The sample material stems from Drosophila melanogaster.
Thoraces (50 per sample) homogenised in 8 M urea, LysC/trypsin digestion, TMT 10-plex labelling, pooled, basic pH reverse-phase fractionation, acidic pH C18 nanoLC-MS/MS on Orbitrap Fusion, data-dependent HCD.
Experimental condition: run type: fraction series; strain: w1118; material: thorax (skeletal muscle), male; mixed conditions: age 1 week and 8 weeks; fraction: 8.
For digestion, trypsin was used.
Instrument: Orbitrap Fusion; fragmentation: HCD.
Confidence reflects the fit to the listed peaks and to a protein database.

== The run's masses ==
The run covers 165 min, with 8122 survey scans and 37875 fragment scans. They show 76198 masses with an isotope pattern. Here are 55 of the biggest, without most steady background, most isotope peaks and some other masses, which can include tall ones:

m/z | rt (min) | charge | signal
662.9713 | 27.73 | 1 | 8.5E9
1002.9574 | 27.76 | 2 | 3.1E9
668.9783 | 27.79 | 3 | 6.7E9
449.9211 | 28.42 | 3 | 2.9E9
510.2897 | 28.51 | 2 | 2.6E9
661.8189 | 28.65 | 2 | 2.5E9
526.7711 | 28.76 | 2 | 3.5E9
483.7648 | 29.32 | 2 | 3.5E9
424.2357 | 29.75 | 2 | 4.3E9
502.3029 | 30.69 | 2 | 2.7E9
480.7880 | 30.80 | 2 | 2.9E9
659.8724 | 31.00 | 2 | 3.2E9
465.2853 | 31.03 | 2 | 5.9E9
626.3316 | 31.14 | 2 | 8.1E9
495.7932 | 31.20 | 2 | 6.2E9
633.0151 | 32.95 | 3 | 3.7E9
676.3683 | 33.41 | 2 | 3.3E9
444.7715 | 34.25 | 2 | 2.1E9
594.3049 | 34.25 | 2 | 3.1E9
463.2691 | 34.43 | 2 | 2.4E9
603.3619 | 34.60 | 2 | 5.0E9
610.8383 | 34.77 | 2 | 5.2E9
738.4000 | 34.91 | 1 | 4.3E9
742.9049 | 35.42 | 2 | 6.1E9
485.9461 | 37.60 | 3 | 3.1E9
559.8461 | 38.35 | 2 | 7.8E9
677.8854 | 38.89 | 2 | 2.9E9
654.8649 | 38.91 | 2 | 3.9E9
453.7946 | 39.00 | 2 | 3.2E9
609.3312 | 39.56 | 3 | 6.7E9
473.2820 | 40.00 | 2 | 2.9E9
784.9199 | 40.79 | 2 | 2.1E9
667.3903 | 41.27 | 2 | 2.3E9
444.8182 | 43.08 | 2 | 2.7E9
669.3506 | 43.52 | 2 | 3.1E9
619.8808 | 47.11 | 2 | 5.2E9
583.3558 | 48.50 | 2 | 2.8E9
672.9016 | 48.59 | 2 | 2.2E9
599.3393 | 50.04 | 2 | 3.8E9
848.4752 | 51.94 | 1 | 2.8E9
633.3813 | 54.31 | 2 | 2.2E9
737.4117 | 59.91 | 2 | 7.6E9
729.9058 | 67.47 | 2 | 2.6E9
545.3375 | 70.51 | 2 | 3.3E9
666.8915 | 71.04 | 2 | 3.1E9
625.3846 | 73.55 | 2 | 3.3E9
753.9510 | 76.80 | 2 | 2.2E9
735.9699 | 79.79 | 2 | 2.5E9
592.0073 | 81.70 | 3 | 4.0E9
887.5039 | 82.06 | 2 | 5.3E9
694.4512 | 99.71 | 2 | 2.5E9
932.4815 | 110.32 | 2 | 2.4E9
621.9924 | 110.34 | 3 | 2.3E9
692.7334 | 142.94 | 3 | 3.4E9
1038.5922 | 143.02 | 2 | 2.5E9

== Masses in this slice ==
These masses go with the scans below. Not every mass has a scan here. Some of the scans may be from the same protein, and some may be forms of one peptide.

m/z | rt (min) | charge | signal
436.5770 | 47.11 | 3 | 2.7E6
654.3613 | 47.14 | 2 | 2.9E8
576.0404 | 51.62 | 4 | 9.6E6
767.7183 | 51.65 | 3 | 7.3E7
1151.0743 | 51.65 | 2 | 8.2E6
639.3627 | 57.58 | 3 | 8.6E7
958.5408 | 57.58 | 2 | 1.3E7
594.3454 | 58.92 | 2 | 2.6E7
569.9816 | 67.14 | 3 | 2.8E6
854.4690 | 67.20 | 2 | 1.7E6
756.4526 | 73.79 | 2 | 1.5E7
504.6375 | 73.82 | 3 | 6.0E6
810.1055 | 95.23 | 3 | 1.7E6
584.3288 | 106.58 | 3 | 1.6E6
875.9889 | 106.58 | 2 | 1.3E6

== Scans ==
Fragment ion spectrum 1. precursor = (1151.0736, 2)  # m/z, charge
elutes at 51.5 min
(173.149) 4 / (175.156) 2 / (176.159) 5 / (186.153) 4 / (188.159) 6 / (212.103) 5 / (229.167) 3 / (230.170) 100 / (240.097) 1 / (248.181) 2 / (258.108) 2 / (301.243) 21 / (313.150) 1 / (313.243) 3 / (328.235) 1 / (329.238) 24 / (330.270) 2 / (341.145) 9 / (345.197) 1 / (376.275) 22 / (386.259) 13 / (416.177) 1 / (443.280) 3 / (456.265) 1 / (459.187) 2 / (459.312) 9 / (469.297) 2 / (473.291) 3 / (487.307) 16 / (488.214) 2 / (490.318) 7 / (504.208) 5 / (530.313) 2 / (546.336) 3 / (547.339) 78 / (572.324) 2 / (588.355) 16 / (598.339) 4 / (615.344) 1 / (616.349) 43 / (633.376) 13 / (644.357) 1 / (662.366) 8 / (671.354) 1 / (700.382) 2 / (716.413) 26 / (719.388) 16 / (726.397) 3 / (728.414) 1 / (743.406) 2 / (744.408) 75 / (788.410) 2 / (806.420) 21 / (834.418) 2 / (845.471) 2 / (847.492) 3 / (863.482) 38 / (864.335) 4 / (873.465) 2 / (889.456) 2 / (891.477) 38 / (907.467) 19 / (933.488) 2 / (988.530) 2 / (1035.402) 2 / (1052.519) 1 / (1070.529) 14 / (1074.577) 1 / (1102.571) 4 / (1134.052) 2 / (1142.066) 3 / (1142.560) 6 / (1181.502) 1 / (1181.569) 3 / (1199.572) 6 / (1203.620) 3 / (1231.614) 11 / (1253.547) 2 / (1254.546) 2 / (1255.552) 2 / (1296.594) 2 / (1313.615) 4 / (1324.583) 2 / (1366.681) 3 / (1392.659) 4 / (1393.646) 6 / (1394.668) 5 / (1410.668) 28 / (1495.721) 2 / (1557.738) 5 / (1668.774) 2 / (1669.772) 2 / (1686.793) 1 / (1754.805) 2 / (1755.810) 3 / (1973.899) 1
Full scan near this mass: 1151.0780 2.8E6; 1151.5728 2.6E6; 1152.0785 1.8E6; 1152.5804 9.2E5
Peptide matches:
- (tmt)-VGTEQFPNEYTSGDGNK(tmt) (0.99)
From: Beta-ureidopropionase (pyd3, Q6NP10)
Fragment matches:
230.170  cleaved tag
547.339  y3+
744.408  b5+
616.349  b4+
891.477  b6+
863.482  a6+
1410.668  y11+
716.413  a5+
329.238  b1+
376.275  y1+
301.243  a1+
806.420  y6+
907.467  y7+
719.388  y5+
588.355  a4+
487.307  b3+
1070.529  y8+
386.259  b2+
1231.614  b9+
459.312  a3+
341.145  internal-PNE
662.366  y4+
490.318  y2+
1199.572  y9+
1142.560  precursor-NH3++
1393.646  y11-NH3+
212.103  internal-PN
504.208  internal-PNEY
1557.738  y12+
1394.668  b10+
1102.571  b8+
1392.659  y11-H2O+
1313.615  y10+
598.339  b4-H2O+
1203.620  a9+
1755.810  b14+ isotope
473.291  y2-NH3+
1181.569  y9-H2O+
726.397  b5-H2O+
1366.681  a10+
1142.066  precursor-H2O++
1296.594  y10-NH3+
889.456  y7-H2O+
1669.772  y13-NH3+ isotope
1754.805  b14+
469.297  b3-H2O+
1495.721  b11+
258.108  internal-EQ
530.313  y3-NH3+
788.410  y6-H2O+
1668.774  y13-NH3+
988.530  b7+
873.465  b6-H2O+
488.214  internal-FPNE
644.357  y4-H2O+
240.097  internal-EQ-H2O
416.177  internal-GTEQ
1074.577  a8+
1052.519  y8-H2O+

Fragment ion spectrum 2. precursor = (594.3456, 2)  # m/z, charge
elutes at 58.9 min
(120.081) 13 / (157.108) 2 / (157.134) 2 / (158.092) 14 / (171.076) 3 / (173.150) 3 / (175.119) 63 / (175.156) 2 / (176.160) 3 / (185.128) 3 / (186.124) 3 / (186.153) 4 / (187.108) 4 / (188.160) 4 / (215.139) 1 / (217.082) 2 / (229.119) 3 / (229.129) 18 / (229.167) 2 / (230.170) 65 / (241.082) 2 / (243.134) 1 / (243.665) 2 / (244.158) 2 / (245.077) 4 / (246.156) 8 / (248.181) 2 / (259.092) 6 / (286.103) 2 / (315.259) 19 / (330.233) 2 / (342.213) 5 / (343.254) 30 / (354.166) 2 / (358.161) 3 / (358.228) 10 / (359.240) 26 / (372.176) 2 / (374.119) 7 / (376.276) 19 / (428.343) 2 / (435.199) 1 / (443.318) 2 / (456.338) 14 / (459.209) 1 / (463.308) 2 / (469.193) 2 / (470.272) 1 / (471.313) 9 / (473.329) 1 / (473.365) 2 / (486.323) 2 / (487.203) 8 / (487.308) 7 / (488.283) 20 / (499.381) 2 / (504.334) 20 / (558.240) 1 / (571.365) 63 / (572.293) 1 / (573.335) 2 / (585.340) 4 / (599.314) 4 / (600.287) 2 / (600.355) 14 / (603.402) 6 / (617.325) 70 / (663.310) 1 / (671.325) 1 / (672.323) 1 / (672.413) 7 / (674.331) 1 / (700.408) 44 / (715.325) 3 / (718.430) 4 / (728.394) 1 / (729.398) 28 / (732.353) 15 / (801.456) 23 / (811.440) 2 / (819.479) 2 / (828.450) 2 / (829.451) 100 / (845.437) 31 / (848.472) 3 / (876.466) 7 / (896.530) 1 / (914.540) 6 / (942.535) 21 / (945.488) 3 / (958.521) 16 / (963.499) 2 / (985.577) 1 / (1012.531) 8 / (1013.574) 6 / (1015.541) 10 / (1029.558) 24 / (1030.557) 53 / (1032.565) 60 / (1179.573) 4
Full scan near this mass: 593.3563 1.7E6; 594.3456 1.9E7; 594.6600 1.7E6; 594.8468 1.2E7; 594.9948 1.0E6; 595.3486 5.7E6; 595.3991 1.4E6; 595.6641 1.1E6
Peptide matches:
- (tmt)-LLDEEIAR (0.99)
From: Protein held out wings (how, O01367)
Fragment matches:
829.451  b5+
617.325  y5+
230.170  cleaved tag
571.365  b3+
175.119  y1+
700.408  b4+
845.437  y7+
343.254  b1+
359.240  y3+
801.456  a5+
942.535  b6+
488.283  y4+
315.259  a1+
229.129  y2-NH3+
732.353  y6+
456.338  b2+
158.092  y1-NH3+
487.203  internal-LDEE
246.156  y2+
672.413  a4+
374.119  internal-DEE
914.540  a6+
259.092  internal-EE
1013.574  b7+
342.213  y3-NH3+
599.314  y5-H2O+
585.340  precursor-H2O++
245.077  internal-DE
358.161  internal-LDE
715.325  y6-NH3+
185.128  internal-IA
229.119  internal-LD
428.343  a2+
241.082  internal-EE-H2O
217.082  internal-DE-CO
157.108  y1-H2O+
157.134  internal-IA-CO
811.440  b5-H2O+
372.176  internal-EEI
354.166  internal-EEI-H2O
470.272  y4-H2O+
243.134  internal-EI
985.577  a7+
215.139  internal-EI-CO

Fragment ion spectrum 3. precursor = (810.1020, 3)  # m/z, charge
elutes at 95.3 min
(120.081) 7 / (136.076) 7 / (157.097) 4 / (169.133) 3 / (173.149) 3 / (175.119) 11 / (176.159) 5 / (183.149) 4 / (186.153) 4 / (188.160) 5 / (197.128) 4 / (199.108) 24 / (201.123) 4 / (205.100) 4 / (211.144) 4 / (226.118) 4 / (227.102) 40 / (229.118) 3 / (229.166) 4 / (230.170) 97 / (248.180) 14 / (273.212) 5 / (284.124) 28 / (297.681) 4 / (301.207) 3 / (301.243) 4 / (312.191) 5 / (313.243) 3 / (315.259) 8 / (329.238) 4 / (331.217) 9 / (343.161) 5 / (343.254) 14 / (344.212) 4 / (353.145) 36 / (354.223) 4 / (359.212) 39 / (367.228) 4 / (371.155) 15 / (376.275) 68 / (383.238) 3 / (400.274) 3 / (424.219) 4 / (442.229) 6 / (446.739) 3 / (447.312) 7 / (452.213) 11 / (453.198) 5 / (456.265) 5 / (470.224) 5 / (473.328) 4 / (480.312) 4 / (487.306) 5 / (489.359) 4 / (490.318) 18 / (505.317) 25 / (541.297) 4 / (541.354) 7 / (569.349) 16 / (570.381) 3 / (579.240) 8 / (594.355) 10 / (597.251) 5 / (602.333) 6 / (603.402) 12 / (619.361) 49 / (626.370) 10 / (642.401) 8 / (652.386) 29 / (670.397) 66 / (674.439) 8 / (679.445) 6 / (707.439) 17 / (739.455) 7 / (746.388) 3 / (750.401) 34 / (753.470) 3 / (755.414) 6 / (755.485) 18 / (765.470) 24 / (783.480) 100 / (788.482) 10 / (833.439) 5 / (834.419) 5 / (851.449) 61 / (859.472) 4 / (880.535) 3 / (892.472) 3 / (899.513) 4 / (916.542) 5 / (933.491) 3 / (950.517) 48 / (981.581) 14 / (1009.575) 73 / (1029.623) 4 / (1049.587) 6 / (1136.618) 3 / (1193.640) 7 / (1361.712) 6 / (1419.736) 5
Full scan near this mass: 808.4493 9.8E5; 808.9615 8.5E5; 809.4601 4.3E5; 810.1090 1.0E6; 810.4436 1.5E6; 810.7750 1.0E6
Peptide matches:
- (tmt)-EPLTLPEPEGSVVTMNEK(tmt) (0.90)
From: Protein held out wings (how, O01367)
Fragment matches:
783.480  b5+
230.170  cleaved tag
1009.575  b7+
376.275  y1+
670.397  b4+
851.449  y5+
619.361  y3+
950.517  y6+
227.102  internal-PE
359.212  b1+
750.401  y4+
652.386  b4-H2O+
284.124  internal-PEG
505.317  y2+
199.108  internal-PE-CO
765.470  b5-H2O+
755.485  a5+
569.349  b3+
371.155  internal-PEGS
981.581  a7+
331.217  a1+
642.401  a4+
1193.640  y9+
541.354  a3+
1049.587  y7+
1361.712  b11-H2O+
602.333  y3-NH3+
487.306  y2-H2O+
456.265  b2+
833.439  y5-H2O+
312.191  internal-PLT
834.419  y5-NH3+
470.224  internal-PEGSV
453.198  internal-PEPE
1419.736  y11+
597.251  internal-PEPEGS
201.123  internal-VT
183.149  internal-PL-CO
211.144  internal-PL
1136.618  y8+
880.535  b6+
933.491  y6-NH3+

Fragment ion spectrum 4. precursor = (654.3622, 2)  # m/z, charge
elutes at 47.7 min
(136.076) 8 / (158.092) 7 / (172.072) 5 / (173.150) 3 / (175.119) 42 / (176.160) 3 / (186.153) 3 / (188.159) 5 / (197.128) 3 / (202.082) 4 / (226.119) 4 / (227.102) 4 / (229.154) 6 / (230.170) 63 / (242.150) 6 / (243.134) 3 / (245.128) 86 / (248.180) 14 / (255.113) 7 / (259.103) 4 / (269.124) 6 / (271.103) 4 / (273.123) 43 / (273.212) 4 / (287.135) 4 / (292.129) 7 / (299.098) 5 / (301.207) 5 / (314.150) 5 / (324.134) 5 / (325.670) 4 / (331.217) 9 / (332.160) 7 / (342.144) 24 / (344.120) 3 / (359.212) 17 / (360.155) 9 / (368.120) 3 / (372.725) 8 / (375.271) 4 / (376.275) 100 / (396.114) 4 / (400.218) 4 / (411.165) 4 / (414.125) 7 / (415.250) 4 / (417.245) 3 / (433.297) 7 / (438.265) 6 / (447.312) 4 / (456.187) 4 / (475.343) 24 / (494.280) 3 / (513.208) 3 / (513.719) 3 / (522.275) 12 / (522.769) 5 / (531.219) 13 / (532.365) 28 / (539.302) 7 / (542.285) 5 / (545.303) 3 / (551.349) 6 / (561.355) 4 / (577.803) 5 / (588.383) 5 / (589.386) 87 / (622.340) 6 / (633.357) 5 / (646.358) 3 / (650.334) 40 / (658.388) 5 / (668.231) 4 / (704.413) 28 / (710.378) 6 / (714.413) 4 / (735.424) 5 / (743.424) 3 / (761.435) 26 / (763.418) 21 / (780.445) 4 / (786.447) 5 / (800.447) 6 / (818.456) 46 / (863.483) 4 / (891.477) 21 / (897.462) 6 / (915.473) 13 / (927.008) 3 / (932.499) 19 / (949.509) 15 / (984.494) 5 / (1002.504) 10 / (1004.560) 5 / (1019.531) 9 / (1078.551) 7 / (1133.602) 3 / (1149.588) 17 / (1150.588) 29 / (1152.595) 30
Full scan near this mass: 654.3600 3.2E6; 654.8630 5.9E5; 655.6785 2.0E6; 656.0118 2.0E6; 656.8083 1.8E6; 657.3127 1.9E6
Peptide matches:
- (tmt)-EYQLQLER (0.99)
From: Glutactin (Glt, P33438)
Fragment matches:
230.170  cleaved tag
175.119  y1+
650.334  b3+
763.418  b4+
891.477  b5+
359.212  b1+
949.509  y7+
522.275  b2+
331.217  a1+
136.076  immonium Y
158.092  y1-NH3+
622.340  a3+
658.388  y5+
735.424  a4+
1004.560  b6+
786.447  y6+
863.483  a5+
287.135  y2-NH3+
400.218  y3-NH3+
417.245  y3+
545.303  y4+
1133.602  b7+
494.280  a2+

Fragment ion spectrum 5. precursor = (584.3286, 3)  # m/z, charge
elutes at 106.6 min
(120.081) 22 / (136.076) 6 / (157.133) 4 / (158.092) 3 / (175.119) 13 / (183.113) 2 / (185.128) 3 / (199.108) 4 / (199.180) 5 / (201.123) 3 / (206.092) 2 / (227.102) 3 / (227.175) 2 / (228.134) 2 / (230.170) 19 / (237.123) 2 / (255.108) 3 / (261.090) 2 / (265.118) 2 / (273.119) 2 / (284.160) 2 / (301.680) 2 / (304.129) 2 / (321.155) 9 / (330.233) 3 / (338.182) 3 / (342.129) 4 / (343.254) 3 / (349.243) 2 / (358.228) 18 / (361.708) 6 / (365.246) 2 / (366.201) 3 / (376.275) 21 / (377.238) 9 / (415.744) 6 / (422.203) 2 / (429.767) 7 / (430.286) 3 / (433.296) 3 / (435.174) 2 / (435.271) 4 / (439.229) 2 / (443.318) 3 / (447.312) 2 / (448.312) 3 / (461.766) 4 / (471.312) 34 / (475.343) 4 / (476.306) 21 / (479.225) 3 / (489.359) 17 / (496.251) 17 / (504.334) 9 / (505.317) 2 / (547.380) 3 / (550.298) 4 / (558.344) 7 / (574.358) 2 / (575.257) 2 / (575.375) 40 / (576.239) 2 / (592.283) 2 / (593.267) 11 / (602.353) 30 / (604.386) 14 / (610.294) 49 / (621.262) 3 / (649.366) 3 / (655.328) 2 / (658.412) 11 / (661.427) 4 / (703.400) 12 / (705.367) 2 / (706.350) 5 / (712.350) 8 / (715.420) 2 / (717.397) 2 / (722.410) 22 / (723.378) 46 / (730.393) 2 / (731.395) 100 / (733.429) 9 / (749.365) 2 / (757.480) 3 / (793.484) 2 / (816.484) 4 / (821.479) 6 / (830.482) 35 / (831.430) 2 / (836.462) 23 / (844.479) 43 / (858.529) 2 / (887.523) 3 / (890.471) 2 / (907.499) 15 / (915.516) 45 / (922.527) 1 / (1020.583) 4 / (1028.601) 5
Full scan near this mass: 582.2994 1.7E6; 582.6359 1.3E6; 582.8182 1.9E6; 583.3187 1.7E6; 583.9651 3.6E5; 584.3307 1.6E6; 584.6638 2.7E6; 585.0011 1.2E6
Peptide matches:
- (tmt)-QLMELAIINGTYR (0.99)
From: Protein held out wings (how, O01367)
Fragment matches:
731.395  b4+
610.294  y5+
723.378  y6+
915.516  b6+
844.479  b5+
471.312  b2+
602.353  b3+
836.462  y7+
230.170  cleaved tag
358.228  b1+
496.251  y4+
907.499  y8+
175.119  y1+
703.400  a4+
593.267  y5-NH3+
321.155  y2-NH3+
136.076  immonium Y
1028.601  b7+
706.350  y6-NH3+
199.180  internal-II-CO
816.484  a5+
157.133  internal-LA-CO
1020.583  y9+
443.318  a2+
479.225  y4-NH3+
158.092  y1-NH3+
338.182  y2+
330.233  a1+
185.128  internal-LA
887.523  a6+
255.108  internal-NGT-H2O
592.283  y5-H2O+
422.203  y3-NH3+
273.119  internal-NGT
237.123  internal-TY-CO
261.090  internal-ME
439.229  y3+
574.358  a3+
228.134  internal-IN
227.175  internal-II
705.367  y6-H2O+
265.118  internal-TY
890.471  y8-NH3+

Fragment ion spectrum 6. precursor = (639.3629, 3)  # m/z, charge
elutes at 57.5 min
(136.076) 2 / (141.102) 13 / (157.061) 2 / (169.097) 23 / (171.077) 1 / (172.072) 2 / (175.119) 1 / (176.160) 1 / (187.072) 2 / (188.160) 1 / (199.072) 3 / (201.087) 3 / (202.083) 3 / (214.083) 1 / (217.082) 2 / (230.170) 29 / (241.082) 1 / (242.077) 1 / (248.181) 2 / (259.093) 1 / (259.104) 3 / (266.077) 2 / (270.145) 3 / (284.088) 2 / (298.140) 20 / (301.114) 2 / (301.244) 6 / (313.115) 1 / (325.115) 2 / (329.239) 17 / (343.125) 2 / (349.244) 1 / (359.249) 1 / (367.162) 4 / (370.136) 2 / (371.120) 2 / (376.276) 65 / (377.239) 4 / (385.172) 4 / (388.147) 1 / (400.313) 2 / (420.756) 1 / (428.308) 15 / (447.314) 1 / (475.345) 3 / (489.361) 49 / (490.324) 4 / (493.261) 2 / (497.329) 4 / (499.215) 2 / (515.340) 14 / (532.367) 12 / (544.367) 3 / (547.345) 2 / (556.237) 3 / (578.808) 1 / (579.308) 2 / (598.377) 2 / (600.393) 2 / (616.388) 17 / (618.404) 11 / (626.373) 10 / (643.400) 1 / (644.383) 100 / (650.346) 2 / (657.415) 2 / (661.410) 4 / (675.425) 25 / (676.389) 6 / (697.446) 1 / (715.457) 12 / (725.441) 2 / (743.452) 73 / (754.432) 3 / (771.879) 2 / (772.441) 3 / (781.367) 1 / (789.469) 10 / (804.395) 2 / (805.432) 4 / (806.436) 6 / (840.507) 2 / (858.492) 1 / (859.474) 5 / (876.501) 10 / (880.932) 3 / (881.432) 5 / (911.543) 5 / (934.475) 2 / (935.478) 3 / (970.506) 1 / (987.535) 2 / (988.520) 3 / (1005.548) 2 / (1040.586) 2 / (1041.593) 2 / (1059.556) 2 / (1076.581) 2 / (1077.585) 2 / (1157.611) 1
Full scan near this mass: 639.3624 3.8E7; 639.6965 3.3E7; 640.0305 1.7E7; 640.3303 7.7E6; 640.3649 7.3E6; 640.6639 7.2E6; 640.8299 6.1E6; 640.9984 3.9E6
Peptide matches:
- (tmt)-VVSEVPAESNGELK(tmt) (0.99)
From: GH10642p (hebe, Q7K568)
Fragment matches:
644.383  b4+
743.452  b5+
376.276  y1+
489.361  y2+
230.170  cleaved tag
675.425  y4+
169.097  internal-PA
298.140  internal-PAE
616.388  a4+
329.239  b1+
428.308  b2+
515.340  b3+
141.102  internal-PA-CO
715.457  a5+
618.404  y3+
626.373  b4-H2O+
789.469  y5+
876.501  y6+
301.244  a1+
911.543  b7+
859.474  y6-NH3+
497.329  b3-H2O+
385.172  internal-PAES
199.072  internal-SE-H2O
201.087  internal-AE
202.083  internal-SN
772.441  y5-NH3+
988.520  y7-NH3+
556.237  internal-PAESNG
259.104  internal-SNG
1005.548  y7+
172.072  internal-NG
187.072  internal-GE
1041.593  b8+ isotope
600.393  y3-H2O+
1059.556  y8-NH3+
1040.586  b8+
725.441  b5-H2O+
657.415  y4-H2O+
1077.585  y8+ isotope
301.114  internal-NGE
400.313  a2+
217.082  internal-SE
840.507  b6+
1076.581  y8+
579.308  y9-NH3++ isotope
987.535  y7-H2O+
499.215  internal-PAESN
359.249  y1-NH3+
858.492  y6-H2O+
578.808  y9-NH3++
388.147  internal-ESNG

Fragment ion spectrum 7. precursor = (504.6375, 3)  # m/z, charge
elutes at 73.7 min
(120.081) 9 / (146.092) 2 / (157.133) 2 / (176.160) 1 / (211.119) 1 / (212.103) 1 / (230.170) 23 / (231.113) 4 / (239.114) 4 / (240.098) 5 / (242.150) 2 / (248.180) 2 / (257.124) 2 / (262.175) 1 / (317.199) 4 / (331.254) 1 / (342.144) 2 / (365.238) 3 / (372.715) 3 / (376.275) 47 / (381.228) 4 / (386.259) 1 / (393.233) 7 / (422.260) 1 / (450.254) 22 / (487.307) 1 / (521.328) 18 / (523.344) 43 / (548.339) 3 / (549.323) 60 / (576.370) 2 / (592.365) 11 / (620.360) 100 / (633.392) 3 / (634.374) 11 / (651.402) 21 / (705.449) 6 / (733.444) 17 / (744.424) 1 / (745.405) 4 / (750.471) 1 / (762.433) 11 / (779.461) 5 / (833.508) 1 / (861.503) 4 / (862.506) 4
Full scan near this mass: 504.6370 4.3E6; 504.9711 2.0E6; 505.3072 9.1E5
Peptide matches:
- (tmt)-YGVAIQQFK(tmt) (0.99)
From: Succinate--CoA ligase [GDP-forming] subunit beta, mitochondrial (ScsbetaG, Q9V470)
Fragment matches:
620.360  b4+
549.323  b3+
376.275  y1+
523.344  y2+
230.170  cleaved tag
450.254  b2+
651.402  y3+
521.328  a3+
733.444  b5+
592.365  a4+
762.433  y4-NH3+
634.374  y3-NH3+
120.081  immonium F
393.233  b1+
705.449  a5+
779.461  y4+
861.503  b6+
365.238  a1+
633.392  y3-H2O+
242.150  internal-IQ
257.124  internal-QQ
262.175  y2++
422.260  a2+
833.508  a6+

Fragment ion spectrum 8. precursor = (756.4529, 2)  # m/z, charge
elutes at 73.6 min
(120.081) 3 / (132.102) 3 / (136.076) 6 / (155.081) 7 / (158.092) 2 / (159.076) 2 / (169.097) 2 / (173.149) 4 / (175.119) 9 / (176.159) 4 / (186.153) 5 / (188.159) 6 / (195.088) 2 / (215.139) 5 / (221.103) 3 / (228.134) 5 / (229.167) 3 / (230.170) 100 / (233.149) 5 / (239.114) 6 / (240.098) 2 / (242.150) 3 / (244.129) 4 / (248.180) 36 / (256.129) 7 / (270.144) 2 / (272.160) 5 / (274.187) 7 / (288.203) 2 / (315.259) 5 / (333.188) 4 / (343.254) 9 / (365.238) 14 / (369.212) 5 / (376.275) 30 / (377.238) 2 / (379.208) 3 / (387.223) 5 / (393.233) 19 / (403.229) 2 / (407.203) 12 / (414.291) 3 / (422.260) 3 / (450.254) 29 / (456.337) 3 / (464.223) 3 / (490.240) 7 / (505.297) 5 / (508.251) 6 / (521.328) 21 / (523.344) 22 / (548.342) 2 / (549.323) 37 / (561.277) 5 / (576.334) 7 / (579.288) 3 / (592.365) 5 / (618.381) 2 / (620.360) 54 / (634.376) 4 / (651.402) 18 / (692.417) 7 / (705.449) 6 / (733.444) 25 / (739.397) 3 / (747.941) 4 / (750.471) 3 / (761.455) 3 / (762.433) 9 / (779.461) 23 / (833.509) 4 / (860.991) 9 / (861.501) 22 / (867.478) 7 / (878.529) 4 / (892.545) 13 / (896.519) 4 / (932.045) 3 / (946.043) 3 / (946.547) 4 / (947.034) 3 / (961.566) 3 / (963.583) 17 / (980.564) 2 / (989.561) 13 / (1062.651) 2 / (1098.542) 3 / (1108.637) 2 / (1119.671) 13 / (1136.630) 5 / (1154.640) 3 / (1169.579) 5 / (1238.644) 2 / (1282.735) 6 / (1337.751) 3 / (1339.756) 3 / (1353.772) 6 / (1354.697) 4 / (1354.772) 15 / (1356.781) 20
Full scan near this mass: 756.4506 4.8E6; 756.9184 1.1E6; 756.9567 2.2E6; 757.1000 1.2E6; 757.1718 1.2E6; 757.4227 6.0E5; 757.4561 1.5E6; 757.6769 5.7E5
Same neutral mass as scan 7, in a different charge state and at about the same time. The peaks in common include scan 7's b3+, b4+, b5+, b6+, y1+, y2+, y3+ and y4+.
Peptide matches:
- (tmt)-YGVAIQQFK(tmt) (0.99)
From: Succinate--CoA ligase [GDP-forming] subunit beta, mitochondrial (ScsbetaG, Q9V470)
Fragment matches:
230.170  cleaved tag
620.360  b4+
549.323  b3+
376.275  y1+
450.254  b2+
733.444  b5+
779.461  y4+
861.501  b6+
523.344  y2+
521.328  a3+
393.233  b1+
651.402  y3+
963.583  y6+
365.238  a1+
1119.671  y8+
989.561  b7+
892.545  y5+
762.433  y4-NH3+
705.449  a5+
136.076  immonium Y
592.365  a4+
228.134  internal-GVA
1136.630  b8+
747.941  precursor-NH3++
634.376  y3-NH3+
946.547  y6-NH3+
833.509  a6+
242.150  internal-IQ
120.081  immonium F
961.566  a7+
761.455  y4-H2O+
422.260  a2+
1062.651  y7+
1108.637  a8+

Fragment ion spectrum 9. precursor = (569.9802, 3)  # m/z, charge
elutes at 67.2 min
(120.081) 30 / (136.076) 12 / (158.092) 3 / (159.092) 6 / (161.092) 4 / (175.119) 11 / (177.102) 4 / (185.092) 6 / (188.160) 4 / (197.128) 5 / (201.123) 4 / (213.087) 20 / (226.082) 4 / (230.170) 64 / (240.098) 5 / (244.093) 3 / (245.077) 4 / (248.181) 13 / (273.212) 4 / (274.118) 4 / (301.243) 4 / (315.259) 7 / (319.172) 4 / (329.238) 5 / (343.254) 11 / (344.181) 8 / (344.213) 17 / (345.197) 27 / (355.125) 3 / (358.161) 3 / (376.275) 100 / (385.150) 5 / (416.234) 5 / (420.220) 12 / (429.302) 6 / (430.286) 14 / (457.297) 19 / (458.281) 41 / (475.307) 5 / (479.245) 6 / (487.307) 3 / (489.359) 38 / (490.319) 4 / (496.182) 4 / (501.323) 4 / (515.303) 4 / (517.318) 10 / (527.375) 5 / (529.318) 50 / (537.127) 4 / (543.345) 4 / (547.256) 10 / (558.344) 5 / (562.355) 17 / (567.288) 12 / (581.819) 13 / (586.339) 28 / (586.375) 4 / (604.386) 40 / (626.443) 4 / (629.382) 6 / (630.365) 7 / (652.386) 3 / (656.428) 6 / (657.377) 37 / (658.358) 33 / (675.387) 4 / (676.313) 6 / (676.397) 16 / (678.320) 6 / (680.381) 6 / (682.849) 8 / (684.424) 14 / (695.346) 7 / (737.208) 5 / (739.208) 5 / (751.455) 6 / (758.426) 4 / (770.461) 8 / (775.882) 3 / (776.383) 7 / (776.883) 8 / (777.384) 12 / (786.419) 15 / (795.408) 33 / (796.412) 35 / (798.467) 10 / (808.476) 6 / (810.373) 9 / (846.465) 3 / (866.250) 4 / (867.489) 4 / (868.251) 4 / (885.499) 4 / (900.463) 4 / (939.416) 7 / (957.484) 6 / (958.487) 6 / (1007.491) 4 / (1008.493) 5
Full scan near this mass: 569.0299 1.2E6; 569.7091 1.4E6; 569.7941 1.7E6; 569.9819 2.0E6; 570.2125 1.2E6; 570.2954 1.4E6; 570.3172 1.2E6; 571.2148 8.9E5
Peptide matches:
- (tmt)-DIAEQNGFDIK(tmt) (0.99)
From: Beta-ureidopropionase (pyd3, Q6NP10)
Fragment matches:
376.275  y1+
230.170  cleaved tag
529.318  b3+
458.281  b2+
604.386  y3+
489.359  y2+
658.358  b4+
120.081  immonium F
345.197  b1+
786.419  b5+
430.286  a2+
630.365  a4+
958.487  b7+ isotope
957.484  b7+
808.476  y5+
751.455  y4+
501.323  a3+
900.463  b6+
586.375  y3-H2O+
758.426  a5+
Looks chimeric with: (tmt)-VEQALEDQFTSGR [z=3] - y1+ 175.119, y3+ 319.172, y4+ 420.220, y5+ 567.288, b3+ 586.339, b4+ 657.377, y6+ 695.346, b5+ 770.461, y7+ 810.373, y8+ 939.416

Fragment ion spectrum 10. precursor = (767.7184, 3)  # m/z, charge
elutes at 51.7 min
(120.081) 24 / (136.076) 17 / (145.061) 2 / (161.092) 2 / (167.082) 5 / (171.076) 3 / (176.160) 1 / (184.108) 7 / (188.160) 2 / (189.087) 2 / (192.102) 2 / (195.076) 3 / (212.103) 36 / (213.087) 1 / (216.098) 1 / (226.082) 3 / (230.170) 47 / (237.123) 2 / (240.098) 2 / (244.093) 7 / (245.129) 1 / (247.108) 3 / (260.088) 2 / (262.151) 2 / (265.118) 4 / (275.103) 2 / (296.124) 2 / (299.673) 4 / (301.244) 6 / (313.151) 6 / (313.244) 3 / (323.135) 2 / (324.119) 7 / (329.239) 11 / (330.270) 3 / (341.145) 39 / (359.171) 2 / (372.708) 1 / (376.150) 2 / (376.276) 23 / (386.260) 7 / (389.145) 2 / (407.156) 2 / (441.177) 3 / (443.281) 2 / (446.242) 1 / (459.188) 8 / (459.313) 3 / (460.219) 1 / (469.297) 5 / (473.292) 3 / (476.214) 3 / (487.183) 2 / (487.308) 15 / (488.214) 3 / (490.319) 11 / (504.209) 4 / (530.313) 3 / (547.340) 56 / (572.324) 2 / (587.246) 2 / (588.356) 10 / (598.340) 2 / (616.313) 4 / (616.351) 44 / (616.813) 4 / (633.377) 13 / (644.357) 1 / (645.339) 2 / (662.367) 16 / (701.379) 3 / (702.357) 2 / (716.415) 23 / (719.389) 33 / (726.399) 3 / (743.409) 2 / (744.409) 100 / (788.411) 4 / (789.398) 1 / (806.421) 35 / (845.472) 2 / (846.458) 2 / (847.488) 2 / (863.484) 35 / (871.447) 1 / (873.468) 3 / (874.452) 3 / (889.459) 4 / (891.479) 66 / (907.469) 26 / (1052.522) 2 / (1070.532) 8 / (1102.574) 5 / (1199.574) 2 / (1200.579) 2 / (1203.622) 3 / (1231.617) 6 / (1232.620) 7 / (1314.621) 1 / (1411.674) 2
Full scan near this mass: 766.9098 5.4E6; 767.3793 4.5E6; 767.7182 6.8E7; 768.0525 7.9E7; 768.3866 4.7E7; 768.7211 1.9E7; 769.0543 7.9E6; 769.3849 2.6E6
Same neutral mass as scan 1, at another charge and at about the same time. The peaks in common include scan 1's y2+, y3+, y4+, y5+, y6+, y7+, y8+ and y9+.
Peptide matches:
- (tmt)-VGTEQFPNEYTSGDGNK(tmt) (0.99)
From: Beta-ureidopropionase (pyd3, Q6NP10)
Fragment matches:
744.409  b5+
891.479  b6+
547.340  y3+
230.170  cleaved tag
616.351  b4+
341.145  internal-PNE
212.103  internal-PN
806.421  y6+
863.484  a6+
719.389  y5+
907.469  y7+
120.081  immonium F
376.276  y1+
716.415  a5+
136.076  immonium Y
662.367  y4+
487.308  b3+
329.239  b1+
490.319  y2+
588.356  a4+
1070.532  y8+
244.093  internal-NE
1232.620  b9+ isotope
184.108  internal-PN-CO
386.260  b2+
1231.617  b9+
301.244  a1+
1102.574  b8+
469.297  b3-H2O+
265.118  internal-YT
788.411  y6-H2O+
889.459  y7-H2O+
504.209  internal-PNEY
459.313  a3+
488.214  internal-FPNE
247.108  internal-YT-H2O
226.082  internal-NE-H2O
874.452  b6-NH3+
726.399  b5-H2O+
873.468  b6-H2O+
530.313  y3-NH3+
1203.622  a9+
473.292  y2-NH3+
171.076  internal-TS-H2O
701.379  y5-H2O+
598.340  b4-H2O+
237.123  internal-YT-CO
407.156  internal-NEY
359.171  internal-FPN
1052.522  y8-H2O+
145.061  internal-SG
161.092  internal-TS-CO
1199.574  y9+
1200.579  y9+ isotope
323.135  internal-PNE-H2O
260.088  internal-SGD
389.145  internal-NEY-H2O
189.087  internal-TS
702.357  y5-NH3+
645.339  y4-NH3+
216.098  internal-NE-CO
789.398  y6-NH3+
245.129  internal-FP
644.357  y4-H2O+

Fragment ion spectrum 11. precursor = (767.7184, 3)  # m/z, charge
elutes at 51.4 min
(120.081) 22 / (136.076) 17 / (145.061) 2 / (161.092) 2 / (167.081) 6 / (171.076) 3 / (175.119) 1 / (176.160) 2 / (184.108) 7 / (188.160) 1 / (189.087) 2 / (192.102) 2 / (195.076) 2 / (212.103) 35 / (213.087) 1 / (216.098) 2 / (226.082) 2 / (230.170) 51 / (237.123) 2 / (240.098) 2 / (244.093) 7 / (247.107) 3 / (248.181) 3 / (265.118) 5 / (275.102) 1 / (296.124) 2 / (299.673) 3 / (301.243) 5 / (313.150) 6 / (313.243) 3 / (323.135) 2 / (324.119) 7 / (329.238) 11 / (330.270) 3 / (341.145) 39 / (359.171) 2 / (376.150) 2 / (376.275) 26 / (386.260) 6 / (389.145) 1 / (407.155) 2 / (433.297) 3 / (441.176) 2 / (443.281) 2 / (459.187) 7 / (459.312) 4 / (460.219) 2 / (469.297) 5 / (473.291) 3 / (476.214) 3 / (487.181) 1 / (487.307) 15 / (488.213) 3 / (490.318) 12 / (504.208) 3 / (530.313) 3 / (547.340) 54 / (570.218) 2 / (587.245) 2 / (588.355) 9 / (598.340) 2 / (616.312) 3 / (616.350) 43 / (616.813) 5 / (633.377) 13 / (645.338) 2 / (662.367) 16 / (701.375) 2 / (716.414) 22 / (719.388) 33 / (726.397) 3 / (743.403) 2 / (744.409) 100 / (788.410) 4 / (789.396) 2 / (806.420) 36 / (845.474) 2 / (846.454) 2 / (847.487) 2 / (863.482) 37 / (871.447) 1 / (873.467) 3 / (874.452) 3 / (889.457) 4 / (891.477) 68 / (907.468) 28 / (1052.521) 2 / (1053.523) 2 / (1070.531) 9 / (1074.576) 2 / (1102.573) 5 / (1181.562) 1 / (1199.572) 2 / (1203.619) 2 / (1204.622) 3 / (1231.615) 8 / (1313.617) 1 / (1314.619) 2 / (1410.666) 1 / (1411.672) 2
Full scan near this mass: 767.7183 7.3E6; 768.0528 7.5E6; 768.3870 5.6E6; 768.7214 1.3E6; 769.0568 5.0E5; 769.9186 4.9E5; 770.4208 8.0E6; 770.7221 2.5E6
Same precursor as scan 10 and at about the same time. Recurring here: scan 10's y2+, y3+, y4+, y5+, y6+, y7+, y8+ and y9+.
Peptide matches:
- (tmt)-VGTEQFPNEYTSGDGNK(tmt) (0.99)
From: Beta-ureidopropionase (pyd3, Q6NP10)
Fragment matches:
744.409  b5+
891.477  b6+
547.340  y3+
230.170  cleaved tag
616.350  b4+
341.145  internal-PNE
863.482  a6+
806.420  y6+
212.103  internal-PN
719.388  y5+
907.468  y7+
376.275  y1+
716.414  a5+
120.081  immonium F
136.076  immonium Y
662.367  y4+
487.307  b3+
490.318  y2+
329.238  b1+
1070.531  y8+
588.355  a4+
1231.615  b9+
244.093  internal-NE
184.108  internal-PN-CO
386.260  b2+
1102.573  b8+
301.243  a1+
265.118  internal-YT
469.297  b3-H2O+
889.457  y7-H2O+
788.410  y6-H2O+
459.312  a3+
247.107  internal-YT-H2O
488.213  internal-FPNE
504.208  internal-PNEY
726.397  b5-H2O+
530.313  y3-NH3+
171.076  internal-TS-H2O
473.291  y2-NH3+
873.467  b6-H2O+
1204.622  a9+ isotope
874.452  b6-NH3+
1203.619  a9+
407.155  internal-NEY
359.171  internal-FPN
701.375  y5-H2O+
237.123  internal-YT-CO
226.082  internal-NE-H2O
1411.672  y11+ isotope
598.340  b4-H2O+
1053.523  y8-H2O+ isotope
1199.572  y9+
145.061  internal-SG
1052.521  y8-H2O+
216.098  internal-NE-CO
161.092  internal-TS-CO
189.087  internal-TS
323.135  internal-PNE-H2O
645.338  y4-NH3+
1314.619  y10+ isotope
789.396  y6-NH3+
1074.576  a8+
1410.666  y11+
1181.562  y9-H2O+
1313.617  y10+
389.145  internal-NEY-H2O

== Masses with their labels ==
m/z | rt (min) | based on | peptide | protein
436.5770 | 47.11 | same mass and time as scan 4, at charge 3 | (tmt)-EYQLQLER | Glt
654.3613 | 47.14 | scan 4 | (tmt)-EYQLQLER | Glt
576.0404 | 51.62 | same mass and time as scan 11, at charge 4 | (tmt)-VGTEQFPNEYTSGDGNK(tmt) | pyd3
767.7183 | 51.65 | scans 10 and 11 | (tmt)-VGTEQFPNEYTSGDGNK(tmt) | pyd3
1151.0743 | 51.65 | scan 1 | (tmt)-VGTEQFPNEYTSGDGNK(tmt) | pyd3
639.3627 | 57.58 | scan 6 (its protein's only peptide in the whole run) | (tmt)-VVSEVPAESNGELK(tmt) | hebe (rests on one peptide)
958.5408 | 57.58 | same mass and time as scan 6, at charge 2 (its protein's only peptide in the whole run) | (tmt)-VVSEVPAESNGELK(tmt) | hebe (rests on one peptide)
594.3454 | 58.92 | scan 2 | (tmt)-LLDEEIAR | how
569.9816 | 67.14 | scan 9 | (tmt)-DIAEQNGFDIK(tmt) | pyd3
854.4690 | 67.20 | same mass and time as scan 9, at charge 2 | (tmt)-DIAEQNGFDIK(tmt) | pyd3
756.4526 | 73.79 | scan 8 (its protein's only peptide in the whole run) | (tmt)-YGVAIQQFK(tmt) | ScsbetaG (rests on one peptide)
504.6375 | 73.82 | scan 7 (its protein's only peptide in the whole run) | (tmt)-YGVAIQQFK(tmt) | ScsbetaG (rests on one peptide)
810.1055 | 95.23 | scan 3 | (tmt)-EPLTLPEPEGSVVTMNEK(tmt) | how
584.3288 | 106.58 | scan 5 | (tmt)-QLMELAIINGTYR | how
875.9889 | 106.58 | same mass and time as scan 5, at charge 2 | (tmt)-QLMELAIINGTYR | how

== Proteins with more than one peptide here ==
- Scans 1, 9, 10 and 11: 2 peptides of Beta-ureidopropionase (pyd3, Q6NP10). These scans cover residues 68-78 and 312-328 of its 408 residues.
- Scans 2, 3 and 5: 3 peptides of Protein held out wings (how, O01367). These scans cover residues 102-109, 123-140 and 248-260 of its 405 residues.